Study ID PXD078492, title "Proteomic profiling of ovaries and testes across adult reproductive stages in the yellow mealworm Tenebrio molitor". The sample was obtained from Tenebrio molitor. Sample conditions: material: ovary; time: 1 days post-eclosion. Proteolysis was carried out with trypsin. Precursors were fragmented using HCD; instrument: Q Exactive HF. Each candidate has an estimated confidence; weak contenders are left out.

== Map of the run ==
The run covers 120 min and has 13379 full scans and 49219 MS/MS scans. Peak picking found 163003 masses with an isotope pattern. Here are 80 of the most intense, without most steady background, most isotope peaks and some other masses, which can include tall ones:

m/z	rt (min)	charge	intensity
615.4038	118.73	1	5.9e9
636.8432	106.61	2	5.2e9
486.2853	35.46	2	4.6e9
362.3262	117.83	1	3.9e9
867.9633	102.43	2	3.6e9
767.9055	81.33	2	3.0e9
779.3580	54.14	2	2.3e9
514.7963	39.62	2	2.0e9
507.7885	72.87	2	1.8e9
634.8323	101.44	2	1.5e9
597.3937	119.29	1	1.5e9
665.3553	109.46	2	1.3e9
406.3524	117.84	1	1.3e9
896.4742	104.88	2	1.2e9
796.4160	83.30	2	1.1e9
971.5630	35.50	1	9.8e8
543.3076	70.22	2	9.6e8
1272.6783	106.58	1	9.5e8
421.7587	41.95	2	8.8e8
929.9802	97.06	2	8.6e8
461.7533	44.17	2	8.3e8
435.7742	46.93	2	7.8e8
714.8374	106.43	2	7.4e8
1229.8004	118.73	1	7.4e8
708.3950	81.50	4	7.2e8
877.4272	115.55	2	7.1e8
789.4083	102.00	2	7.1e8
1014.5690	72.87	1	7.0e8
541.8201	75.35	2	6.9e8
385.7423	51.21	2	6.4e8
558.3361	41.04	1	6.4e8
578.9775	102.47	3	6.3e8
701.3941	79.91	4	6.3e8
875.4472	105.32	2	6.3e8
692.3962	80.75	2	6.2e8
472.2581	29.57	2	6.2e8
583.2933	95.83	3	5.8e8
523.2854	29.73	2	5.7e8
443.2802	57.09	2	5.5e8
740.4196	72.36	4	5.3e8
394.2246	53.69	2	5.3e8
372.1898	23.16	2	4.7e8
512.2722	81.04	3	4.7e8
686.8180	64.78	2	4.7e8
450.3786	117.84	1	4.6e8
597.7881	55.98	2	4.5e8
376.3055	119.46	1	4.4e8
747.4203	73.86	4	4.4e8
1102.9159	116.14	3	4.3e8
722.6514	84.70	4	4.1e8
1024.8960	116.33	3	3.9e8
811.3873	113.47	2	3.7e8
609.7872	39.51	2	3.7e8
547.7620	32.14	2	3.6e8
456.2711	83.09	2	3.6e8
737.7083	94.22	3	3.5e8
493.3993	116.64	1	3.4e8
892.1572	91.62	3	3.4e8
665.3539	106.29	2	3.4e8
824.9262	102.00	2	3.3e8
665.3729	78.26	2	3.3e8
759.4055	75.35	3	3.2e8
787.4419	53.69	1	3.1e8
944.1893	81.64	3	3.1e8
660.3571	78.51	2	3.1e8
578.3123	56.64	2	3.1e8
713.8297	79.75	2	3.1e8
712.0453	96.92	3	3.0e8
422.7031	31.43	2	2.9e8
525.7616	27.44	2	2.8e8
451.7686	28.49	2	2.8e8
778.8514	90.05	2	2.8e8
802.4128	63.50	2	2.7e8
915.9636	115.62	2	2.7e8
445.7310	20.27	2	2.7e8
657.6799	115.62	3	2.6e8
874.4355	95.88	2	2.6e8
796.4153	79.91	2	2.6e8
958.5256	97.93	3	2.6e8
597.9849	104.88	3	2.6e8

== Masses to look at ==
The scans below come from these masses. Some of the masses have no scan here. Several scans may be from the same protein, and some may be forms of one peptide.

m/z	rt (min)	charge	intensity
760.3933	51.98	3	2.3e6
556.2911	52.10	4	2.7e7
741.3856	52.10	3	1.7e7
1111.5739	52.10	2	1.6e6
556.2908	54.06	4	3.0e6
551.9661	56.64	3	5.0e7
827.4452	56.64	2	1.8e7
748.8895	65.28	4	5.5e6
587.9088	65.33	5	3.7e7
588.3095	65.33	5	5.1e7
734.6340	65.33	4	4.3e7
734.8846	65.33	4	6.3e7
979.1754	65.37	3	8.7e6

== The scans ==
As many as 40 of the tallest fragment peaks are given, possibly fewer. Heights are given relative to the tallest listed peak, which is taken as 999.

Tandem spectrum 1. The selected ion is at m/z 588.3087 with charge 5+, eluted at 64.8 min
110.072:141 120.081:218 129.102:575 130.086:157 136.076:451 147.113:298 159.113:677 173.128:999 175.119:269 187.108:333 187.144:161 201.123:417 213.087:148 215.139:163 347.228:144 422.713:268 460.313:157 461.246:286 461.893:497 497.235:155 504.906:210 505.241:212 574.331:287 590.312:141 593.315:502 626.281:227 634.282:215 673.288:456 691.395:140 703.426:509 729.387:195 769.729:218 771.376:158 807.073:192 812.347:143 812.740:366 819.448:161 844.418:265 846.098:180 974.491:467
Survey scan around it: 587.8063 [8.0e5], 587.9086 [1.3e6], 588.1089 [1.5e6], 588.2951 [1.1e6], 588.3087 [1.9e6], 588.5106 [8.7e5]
Peptide: SVITVEGNTLHEVQKDPNGGKETVIDR selected as M+2
Certainty: uncertain
Peak identities:
H immonium 110.072
a2 159.113
y1 175.119
b2 187.108
y11^2 593.315
y21^3 769.729
y22^3 812.740

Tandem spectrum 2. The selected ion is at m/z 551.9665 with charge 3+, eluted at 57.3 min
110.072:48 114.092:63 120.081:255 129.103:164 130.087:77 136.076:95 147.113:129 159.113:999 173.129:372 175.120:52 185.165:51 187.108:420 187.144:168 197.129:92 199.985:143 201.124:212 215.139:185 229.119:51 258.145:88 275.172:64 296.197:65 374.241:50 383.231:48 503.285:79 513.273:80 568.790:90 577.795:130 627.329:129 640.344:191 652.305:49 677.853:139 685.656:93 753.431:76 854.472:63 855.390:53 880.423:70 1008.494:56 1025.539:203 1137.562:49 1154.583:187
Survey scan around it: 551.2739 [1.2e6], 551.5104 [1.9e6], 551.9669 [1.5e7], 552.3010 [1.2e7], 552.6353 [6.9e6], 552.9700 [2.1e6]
Peptide: SVITVEGNTLHEVQK
Certainty: secure
Peak identities:
H immonium 110.072
y1-H2O 129.103
y1-NH3 130.087
y1 147.113
a2 159.113
internal-TV-CO 173.129
b2 187.108
internal-IT-CO 187.144
internal-IT-H2O 197.129
internal-TV 201.124
internal-IT 215.139
internal-VE 229.119
y2-NH3 258.145
y2 275.172
y3 374.241
b4-H2O 383.231
y4 503.285
y9^2 513.273
y10-H2O^2 568.790
y10^2 577.795
y11^2 627.329
y5 640.344
y12^2 677.853
y6 753.431
y7 854.472
y9 1025.539
y10-NH3 1137.562
y10 1154.583

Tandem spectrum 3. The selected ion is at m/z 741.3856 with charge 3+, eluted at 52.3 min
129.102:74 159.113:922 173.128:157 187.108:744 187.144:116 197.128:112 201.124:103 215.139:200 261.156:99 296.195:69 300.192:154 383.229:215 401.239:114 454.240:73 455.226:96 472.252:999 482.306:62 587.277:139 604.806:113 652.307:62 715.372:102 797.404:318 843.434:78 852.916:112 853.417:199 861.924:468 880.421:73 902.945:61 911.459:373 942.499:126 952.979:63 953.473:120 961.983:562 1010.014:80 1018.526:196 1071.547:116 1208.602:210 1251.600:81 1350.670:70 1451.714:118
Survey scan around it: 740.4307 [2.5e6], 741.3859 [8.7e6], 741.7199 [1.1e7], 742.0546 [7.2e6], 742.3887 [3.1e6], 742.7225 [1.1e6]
Relative to scan 2, the neutral mass is about 568.26 Da heavier. Recurring here: that scan's b2. Shifted by that mass: that scan's y1 to 715.372 (y7 here), y2 to 843.434 (y8 here), y3 to 942.499 (y9 here), y4 to 1071.547 (y10 here), y5 to 1208.602 (y11 here).
Peptide: SVITVEGNTLHEVQKDPNGGK
Certainty: secure
Peak identities:
y1-H2O 129.102
a2 159.113
internal-TV-CO 173.128
b2 187.108
internal-IT-CO 187.144
internal-IT-H2O 197.128
internal-TV 201.124
internal-IT 215.139
y3 261.156
b3 300.192
b4-H2O 383.229
b4 401.239
y5-NH3 455.226
y5 472.252
y6 587.277
y11^2 604.806
y7 715.372
y15^2 797.404
y8 843.434
y16-H2O^2 852.916
y16-NH3^2 853.417
y16^2 861.924
y17-NH3^2 902.945
y17^2 911.459
y9 942.499
y18-H2O^2 952.979
y18-NH3^2 953.473
y18^2 961.983
b19^2 1010.014
y19^2 1018.526
y10 1071.547
y11 1208.602

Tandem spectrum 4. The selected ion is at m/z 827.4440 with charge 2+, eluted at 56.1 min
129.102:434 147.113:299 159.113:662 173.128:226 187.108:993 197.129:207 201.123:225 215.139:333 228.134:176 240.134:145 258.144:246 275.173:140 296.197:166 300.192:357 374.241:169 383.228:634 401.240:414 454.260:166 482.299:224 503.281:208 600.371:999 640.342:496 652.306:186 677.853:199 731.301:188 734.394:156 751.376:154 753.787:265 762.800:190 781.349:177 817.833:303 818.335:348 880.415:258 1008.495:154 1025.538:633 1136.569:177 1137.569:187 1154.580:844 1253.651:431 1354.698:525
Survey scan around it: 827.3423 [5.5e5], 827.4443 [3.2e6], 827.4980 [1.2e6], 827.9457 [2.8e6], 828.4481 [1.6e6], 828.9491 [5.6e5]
The same neutral mass as scan 2, at another charge. The peaks in common include scan 2's y1, y2, y3, y4, y5, y9, y10 and y12^2.
Peptide: SVITVEGNTLHEVQK
Certainty: secure
Peak identities:
y1-H2O 129.102
y1 147.113
a2 159.113
internal-TV-CO 173.128
b2 187.108
internal-IT-H2O 197.129
internal-TV 201.123
internal-IT 215.139
internal-VQ 228.134
y2-NH3 258.144
y2 275.173
b3 300.192
y3 374.241
b4-H2O 383.228
b4 401.240
b5-H2O 482.299
y4 503.281
y5 640.342
y12^2 677.853
y13^2 734.394
y9 1025.538
y10-H2O 1136.569
y10-H2O iso1 1137.569
y10 1154.580
y11 1253.651
y12 1354.698

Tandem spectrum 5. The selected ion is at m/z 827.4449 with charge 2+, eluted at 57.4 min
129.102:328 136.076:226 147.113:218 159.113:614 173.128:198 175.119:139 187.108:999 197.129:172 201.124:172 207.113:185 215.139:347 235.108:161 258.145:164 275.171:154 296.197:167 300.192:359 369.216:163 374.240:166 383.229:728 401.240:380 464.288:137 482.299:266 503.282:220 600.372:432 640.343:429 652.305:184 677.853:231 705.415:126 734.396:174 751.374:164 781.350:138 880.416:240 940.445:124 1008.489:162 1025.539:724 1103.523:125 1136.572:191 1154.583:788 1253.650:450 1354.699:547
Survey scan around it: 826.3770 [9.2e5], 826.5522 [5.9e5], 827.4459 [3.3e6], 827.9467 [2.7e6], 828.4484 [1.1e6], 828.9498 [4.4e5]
The same precursor as scan 4. Shared peaks include scan 4's y4, y5, y9, y10, y11, y12, y12^2 and y13^2.
Peptide: SVITVEGNTLHEVQK
Certainty: secure
Peak identities:
y1-H2O 129.102
y1 147.113
a2 159.113
internal-TV-CO 173.128
b2 187.108
internal-IT-H2O 197.129
internal-TV 201.124
internal-IT 215.139
y2-NH3 258.145
y2 275.171
b3 300.192
y3 374.240
b4-H2O 383.229
b4 401.240
b5-H2O 482.299
y4 503.282
y5 640.343
y12^2 677.853
y13^2 734.396
y9 1025.539
y10-H2O 1136.572
y10 1154.583
y11 1253.650
y12 1354.699

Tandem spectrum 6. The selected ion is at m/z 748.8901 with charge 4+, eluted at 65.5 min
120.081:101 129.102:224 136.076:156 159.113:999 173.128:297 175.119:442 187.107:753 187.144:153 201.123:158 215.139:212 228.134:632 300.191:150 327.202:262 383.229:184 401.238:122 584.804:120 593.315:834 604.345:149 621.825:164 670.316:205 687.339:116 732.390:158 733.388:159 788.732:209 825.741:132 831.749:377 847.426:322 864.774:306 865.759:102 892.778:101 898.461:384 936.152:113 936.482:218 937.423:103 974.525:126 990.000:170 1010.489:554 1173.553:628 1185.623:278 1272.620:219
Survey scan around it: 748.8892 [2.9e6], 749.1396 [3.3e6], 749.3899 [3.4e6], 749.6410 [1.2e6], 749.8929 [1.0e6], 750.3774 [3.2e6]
Peptide: SVITVEGNTLH(cam)EVQKDPNGGKETVIDR
Certainty: outside chance
Alternatives: SVITVEGNTLHE(cam)VQKDPNGGKETVIDR (outside chance); SVITVEGNTLHEVQKD(cam)PNGGKETVIDR (outside chance)
Peak identities, taking the likeliest candidate:
a2 159.113
internal-TV-CO 173.128
y1 175.119
b2 187.107
internal-IT-CO 187.144
internal-TV 201.123
internal-IT 215.139
internal-VQ 228.134
b3 300.191
b4-H2O 383.229
b4 401.238
y11-NH3^2 584.804
y11^2 593.315
y6 732.390
y21^3 788.732
y22^3 831.749
y23^3 864.774
y24^3 898.461
y25^3 936.152
y25^3 iso1 936.482
y9 974.525
y17^2 990.000
y11 1185.623

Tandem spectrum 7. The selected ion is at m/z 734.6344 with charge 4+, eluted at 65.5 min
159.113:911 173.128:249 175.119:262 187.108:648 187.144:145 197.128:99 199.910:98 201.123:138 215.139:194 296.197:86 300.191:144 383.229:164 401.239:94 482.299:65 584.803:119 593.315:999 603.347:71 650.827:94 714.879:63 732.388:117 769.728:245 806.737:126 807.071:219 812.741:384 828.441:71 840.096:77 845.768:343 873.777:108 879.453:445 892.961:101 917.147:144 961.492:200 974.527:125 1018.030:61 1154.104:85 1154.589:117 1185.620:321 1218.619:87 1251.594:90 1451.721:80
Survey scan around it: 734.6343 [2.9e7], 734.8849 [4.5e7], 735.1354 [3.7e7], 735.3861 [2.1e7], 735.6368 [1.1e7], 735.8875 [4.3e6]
Compared with scan 3, this peptide measures about 713.37 Da heavier. Recurring here: scan 3's b2, b3 and b4. Shifted by that mass, divided by the ion's charge: that scan's y3 to 974.527 (y9 here), y5 to 1185.620 (y11 here), y11^2 to 961.492 (y17^2 here), y15^2 to 1154.104 (y21^2 here), y16^2 to 1218.619 (y22^2 here).
Peptide: SVITVEGNTLHEVQKDPNGGKETVIDR
Certainty: secure
Peak identities:
a2 159.113
internal-TV-CO 173.128
y1 175.119
b2 187.108
internal-IT-CO 187.144
internal-IT-H2O 197.128
internal-TV 201.123
internal-IT 215.139
b3 300.191
b4-H2O 383.229
b4 401.239
b5-H2O 482.299
y11-NH3^2 584.803
y11^2 593.315
y5 603.347
y12^2 650.827
y13^2 714.879
y6 732.388
y21^3 769.728
y22^3 812.741
y15^2 828.441
y23^3 845.768
y24^3 879.453
y16^2 892.961
y25^3 917.147
y17^2 961.492
y9 974.527
y18^2 1018.030
y21^2 1154.104
y11 1185.620
y22^2 1218.619

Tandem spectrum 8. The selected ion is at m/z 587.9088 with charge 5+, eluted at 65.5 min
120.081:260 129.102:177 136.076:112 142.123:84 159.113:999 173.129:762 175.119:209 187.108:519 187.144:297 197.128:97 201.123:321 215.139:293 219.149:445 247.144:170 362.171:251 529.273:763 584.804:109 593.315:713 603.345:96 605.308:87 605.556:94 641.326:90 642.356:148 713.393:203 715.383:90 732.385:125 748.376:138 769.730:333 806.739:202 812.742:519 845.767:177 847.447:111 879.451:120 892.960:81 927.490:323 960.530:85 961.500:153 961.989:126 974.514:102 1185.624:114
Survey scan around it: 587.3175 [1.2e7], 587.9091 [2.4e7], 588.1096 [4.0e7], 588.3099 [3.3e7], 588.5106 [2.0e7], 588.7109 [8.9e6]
The same neutral mass as scan 7, in a different charge state and at about the same time. Recurring here: that scan's y11, y11^2, y16^2, y17^2, y21^3, y22^3, y23^3 and y24^3.
Peptide: SVITVEGNTLHEVQKDPNGGKETVIDR
Certainty: probable
Peak identities:
a2 159.113
internal-TV-CO 173.129
y1 175.119
b2 187.108
internal-IT-CO 187.144
internal-IT-H2O 197.128
internal-TV 201.123
internal-IT 215.139
y11-NH3^2 584.804
y11^2 593.315
y5 603.345
y17^3 641.326
y6 732.385
y21^3 769.730
y22^3 812.742
y23^3 845.767
y24^3 879.451
y16^2 892.960
y17^2 961.500
y9 974.514
y11 1185.624
Probably co-isolated: FVDVAIPGNNK (2+), giving b2 247.144, b3 362.171, y5 529.273, y6 642.356, y7 713.393, y9 927.490

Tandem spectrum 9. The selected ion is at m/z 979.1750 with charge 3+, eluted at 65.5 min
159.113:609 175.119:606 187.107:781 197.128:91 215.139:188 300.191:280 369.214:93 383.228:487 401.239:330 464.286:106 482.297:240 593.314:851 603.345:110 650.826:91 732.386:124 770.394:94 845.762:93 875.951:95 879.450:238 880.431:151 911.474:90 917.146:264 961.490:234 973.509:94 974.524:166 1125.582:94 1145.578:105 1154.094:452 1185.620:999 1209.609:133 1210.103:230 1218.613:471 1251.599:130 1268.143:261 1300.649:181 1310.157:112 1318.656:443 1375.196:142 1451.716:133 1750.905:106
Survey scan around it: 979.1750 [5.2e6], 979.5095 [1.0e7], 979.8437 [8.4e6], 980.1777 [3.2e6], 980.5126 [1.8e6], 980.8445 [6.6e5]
The same neutral mass as scan 8, at another charge and at about the same time. Recurring here: scan 8's y1, y5, y6, y9, y11, y11^2, y17^2 and y24^3.
Peptide: SVITVEGNTLHEVQKDPNGGKETVIDR
Certainty: secure
Peak identities:
a2 159.113
y1 175.119
b2 187.107
internal-IT-H2O 197.128
internal-IT 215.139
b3 300.191
b4-H2O 383.228
b4 401.239
b5-H2O 482.297
y11^2 593.314
y5 603.345
y12^2 650.826
y6 732.386
y14-NH3^2 770.394
b16^2 875.951
y24^3 879.450
y25^3 917.146
y17^2 961.490
y9 974.524
y20^2 1125.582
y21-NH3^2 1145.578
y21^2 1154.094
y11 1185.620
y22-H2O^2 1209.609
y22-NH3^2 1210.103
y22^2 1218.613
y23^2 1268.143
y12 1300.649
y24-NH3^2 1310.157
y24^2 1318.656
y25^2 1375.196
b16 1750.905

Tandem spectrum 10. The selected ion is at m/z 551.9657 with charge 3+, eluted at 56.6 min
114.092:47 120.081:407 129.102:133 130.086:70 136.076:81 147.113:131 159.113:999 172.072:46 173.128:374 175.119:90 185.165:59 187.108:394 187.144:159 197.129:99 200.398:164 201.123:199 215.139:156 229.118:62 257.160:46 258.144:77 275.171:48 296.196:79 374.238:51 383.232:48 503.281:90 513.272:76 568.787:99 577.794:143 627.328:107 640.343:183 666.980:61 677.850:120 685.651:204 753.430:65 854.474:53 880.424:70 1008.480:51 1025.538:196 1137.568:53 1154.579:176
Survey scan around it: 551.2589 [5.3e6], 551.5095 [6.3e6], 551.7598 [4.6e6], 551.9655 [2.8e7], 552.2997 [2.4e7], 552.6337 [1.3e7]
The same neutral mass as scan 5, in a different charge state. The peaks in common include scan 5's y1, y2, y3, y4, y5, y9, y10 and y12^2.
Peptide: SVITVEGNTLHEVQK
Certainty: secure
Peak identities:
y1-H2O 129.102
y1-NH3 130.086
y1 147.113
a2 159.113
internal-GN 172.072
internal-TV-CO 173.128
b2 187.108
internal-IT-CO 187.144
internal-IT-H2O 197.129
internal-TV 201.123
internal-IT 215.139
internal-VE 229.118
y2-H2O 257.160
y2-NH3 258.144
y2 275.171
y3 374.238
b4-H2O 383.232
y4 503.281
y9^2 513.272
y10-H2O^2 568.787
y10^2 577.794
y11^2 627.328
y5 640.343
y12^2 677.850
y6 753.430
y7 854.474
y9 1025.538
y10 1154.579

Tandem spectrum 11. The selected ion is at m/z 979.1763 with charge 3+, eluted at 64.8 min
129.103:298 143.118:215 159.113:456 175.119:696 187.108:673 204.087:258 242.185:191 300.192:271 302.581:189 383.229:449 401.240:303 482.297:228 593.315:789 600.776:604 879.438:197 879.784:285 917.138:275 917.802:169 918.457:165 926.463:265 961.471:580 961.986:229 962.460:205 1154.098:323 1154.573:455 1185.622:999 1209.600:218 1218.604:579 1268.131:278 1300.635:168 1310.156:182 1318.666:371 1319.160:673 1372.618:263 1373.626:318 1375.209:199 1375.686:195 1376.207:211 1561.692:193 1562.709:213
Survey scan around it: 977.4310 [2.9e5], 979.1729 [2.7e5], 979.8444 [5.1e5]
Same neutral mass as scan 8, at another charge. Recurring here: scan 8's b2, y1, y11 and y11^2.
Peptide: SVITVEGNTLHEVQKDPNGGKETVIDR
Certainty: probable
Peak identities:
a2 159.113
y1 175.119
b2 187.108
b3 300.192
b4-H2O 383.229
b4 401.240
b5-H2O 482.297
y11^2 593.315
y25^3 917.138
y21^2 1154.098
y11 1185.622
y22-H2O^2 1209.600
y22^2 1218.604
y23^2 1268.131
y12 1300.635
y24-NH3^2 1310.156
y24^2 1318.666
y24^2 iso1 1319.160
y25^2 1375.209

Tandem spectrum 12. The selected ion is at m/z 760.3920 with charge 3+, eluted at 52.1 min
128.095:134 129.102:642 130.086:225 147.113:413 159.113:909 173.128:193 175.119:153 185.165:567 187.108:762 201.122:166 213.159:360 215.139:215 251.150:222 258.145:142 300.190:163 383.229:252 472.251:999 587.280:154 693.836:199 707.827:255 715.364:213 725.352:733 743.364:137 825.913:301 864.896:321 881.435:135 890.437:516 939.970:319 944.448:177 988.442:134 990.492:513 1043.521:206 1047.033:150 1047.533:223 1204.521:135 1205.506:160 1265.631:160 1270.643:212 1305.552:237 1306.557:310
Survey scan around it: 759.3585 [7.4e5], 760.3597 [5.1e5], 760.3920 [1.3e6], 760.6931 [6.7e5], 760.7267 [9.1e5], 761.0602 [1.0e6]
Peptide: SVITVEGNTLH(cam)EVQKDPNGGK
Certainty: uncertain
Alternatives: SVITVEGNTLHE(cam)VQKDPNGGK (outside chance)
Peak identities, taking the likeliest candidate:
y1-H2O 129.102
y1-NH3 130.086
y1 147.113
a2 159.113
internal-TV-CO 173.128
internal-VI-CO 185.165
b2 187.108
internal-TV 201.122
internal-VI 213.159
internal-IT 215.139
b3 300.190
b4-H2O 383.229
y5 472.251
y6 587.280
y15^2 825.913
y16-H2O^2 881.435
y16^2 890.437
y17^2 939.970
y18^2 990.492
y19^2 1047.033
y19^2 iso1 1047.533
y11 1265.631

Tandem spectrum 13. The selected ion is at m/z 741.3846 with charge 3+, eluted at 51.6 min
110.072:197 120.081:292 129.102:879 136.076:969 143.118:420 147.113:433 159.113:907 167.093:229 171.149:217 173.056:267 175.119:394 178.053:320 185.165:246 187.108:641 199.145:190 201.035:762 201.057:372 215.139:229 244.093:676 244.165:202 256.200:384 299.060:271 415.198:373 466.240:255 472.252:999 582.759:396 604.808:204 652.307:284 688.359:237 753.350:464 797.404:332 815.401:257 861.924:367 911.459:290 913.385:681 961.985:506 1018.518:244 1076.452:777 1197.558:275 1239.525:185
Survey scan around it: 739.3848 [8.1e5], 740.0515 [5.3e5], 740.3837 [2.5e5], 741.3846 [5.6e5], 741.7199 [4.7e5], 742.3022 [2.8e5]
The same precursor as scan 3. The peaks in common include that scan's b2, y5, y11^2, y15^2, y16^2, y17^2, y18^2 and y19^2.
Peptide: SVITVEGNTLHEVQKDPNGGK
Certainty: probable
Peak identities:
H immonium 110.072
y1-H2O 129.102
y1 147.113
a2 159.113
b2 187.108
y5 472.252
y11^2 604.808
y15^2 797.404
y16^2 861.924
y17^2 911.459
y18^2 961.985
y19^2 1018.518
Probably co-isolated: DGAYYC(cam)TADYQR (2+), giving b2 173.056, y1 175.119, b3 244.093, y3 466.240, y5 652.307, y6 753.350, y7 913.385, y8 1076.452

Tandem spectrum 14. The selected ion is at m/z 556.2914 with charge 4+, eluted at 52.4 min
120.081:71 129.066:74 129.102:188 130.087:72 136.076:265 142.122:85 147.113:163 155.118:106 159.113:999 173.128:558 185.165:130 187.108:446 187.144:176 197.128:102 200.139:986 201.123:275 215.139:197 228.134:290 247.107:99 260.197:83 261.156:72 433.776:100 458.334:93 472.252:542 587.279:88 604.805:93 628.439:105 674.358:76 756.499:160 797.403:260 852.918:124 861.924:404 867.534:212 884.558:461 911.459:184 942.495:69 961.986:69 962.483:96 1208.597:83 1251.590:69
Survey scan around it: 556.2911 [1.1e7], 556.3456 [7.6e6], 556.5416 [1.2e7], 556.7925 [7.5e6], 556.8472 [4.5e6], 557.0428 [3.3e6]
The same neutral mass as scan 3, in a different charge state and at about the same time. The peaks in common include that scan's y6, y9, y11, y11^2, y15^2, y16^2, y17^2 and y18^2.
Peptide: SVITVEGNTLHEVQKDPNGGK
Certainty: secure
Peak identities:
y1-H2O 129.102
y1-NH3 130.087
y1 147.113
a2 159.113
internal-TV-CO 173.128
b2 187.108
internal-IT-CO 187.144
internal-IT-H2O 197.128
internal-VQ-CO 200.139
internal-TV 201.123
internal-IT 215.139
internal-VQ 228.134
y3 261.156
y5 472.252
y6 587.279
y11^2 604.805
y15^2 797.403
y16-H2O^2 852.918
y16^2 861.924
y17^2 911.459
y9 942.495
y18^2 961.986
y18^2 iso1 962.483
y11 1208.597

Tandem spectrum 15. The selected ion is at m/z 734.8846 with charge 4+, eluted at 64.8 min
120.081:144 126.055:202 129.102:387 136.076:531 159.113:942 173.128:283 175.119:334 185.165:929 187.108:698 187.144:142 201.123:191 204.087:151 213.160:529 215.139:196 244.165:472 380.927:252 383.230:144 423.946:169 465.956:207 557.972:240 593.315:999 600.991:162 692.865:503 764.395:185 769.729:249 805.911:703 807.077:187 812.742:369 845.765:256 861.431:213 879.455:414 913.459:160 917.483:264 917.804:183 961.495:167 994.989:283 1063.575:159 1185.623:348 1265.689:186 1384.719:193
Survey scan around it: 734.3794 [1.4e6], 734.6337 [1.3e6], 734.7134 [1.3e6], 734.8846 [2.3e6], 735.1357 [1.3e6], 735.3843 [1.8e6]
Peptide: SVITVEGNTLHEVQKDPNGGKETVIDR selected as M+1
Certainty: probable
Peak identities:
a2 159.113
y1 175.119
b2 187.108
b4-H2O 383.230
y11^2 593.315
y21^3 769.729
y22^3 812.742
y23^3 845.765
y24^3 879.455
y17^2 961.495
y11 1185.623

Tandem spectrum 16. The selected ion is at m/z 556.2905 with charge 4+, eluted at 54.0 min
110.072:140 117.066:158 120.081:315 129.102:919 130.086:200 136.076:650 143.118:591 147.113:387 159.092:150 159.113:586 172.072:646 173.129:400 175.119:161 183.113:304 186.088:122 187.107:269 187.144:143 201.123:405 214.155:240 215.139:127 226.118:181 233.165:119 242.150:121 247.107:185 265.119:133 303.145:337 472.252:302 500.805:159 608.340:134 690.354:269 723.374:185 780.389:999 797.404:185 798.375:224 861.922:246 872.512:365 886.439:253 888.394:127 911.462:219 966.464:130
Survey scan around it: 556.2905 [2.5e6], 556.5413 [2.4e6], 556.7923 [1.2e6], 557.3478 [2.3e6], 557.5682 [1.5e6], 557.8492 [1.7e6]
Same neutral mass as scan 13, at another charge, but 2 min later. Shared peaks include that scan's b2, y1, y5, y15^2, y16^2 and y17^2.
Peptide: SVITVEGNTLHEVQKDPNGGK
Certainty: probable
Peak identities:
H immonium 110.072
y1-H2O 129.102
y1-NH3 130.086
y1 147.113
a2 159.113
b2 187.107
y5 472.252
b13^2 690.354
y15^2 797.404
y16^2 861.922
y17^2 911.462

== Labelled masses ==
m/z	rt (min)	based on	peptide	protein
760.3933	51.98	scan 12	SVITVEGNTLH(cam)EVQKDPNGGK (only a guess)	Fatty acid-binding protein, muscle (A0A8J6HDJ3), if the peptide is right
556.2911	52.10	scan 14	SVITVEGNTLHEVQKDPNGGK	Fatty acid-binding protein, muscle (A0A8J6HDJ3)
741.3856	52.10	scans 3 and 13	SVITVEGNTLHEVQKDPNGGK	Fatty acid-binding protein, muscle (A0A8J6HDJ3)
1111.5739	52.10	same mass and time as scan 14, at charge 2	SVITVEGNTLHEVQKDPNGGK	Fatty acid-binding protein, muscle (A0A8J6HDJ3)
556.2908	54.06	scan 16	SVITVEGNTLHEVQKDPNGGK	Fatty acid-binding protein, muscle (A0A8J6HDJ3)
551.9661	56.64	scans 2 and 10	SVITVEGNTLHEVQK	Fatty acid-binding protein, muscle (A0A8J6HDJ3)
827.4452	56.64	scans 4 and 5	SVITVEGNTLHEVQK	Fatty acid-binding protein, muscle (A0A8J6HDJ3)
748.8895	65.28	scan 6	SVITVEGNTLH(cam)EVQKDPNGGKETVIDR (only a guess)	Fatty acid-binding protein, muscle (A0A8J6HDJ3), if the peptide is right
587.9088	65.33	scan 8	SVITVEGNTLHEVQKDPNGGKETVIDR	Fatty acid-binding protein, muscle (A0A8J6HDJ3)
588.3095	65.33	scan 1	SVITVEGNTLHEVQKDPNGGKETVIDR selected as M+2 (uncertain)	Fatty acid-binding protein, muscle (A0A8J6HDJ3), if the peptide is right
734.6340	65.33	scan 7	SVITVEGNTLHEVQKDPNGGKETVIDR	Fatty acid-binding protein, muscle (A0A8J6HDJ3)
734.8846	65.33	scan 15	SVITVEGNTLHEVQKDPNGGKETVIDR selected as M+1	Fatty acid-binding protein, muscle (A0A8J6HDJ3)
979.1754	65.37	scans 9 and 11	SVITVEGNTLHEVQKDPNGGKETVIDR	Fatty acid-binding protein, muscle (A0A8J6HDJ3)

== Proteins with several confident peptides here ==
- Scans 2, 3, 4, 5, 7, 8, 9, 10, 11, 13, 14, 15 and 16: 3 peptides of Fatty acid-binding protein, muscle (GEV33_010106, A0A8J6HDJ3). These scans cover residues 85-111 of its 137 residues. Scans 1, 6 and 12 may belong here too.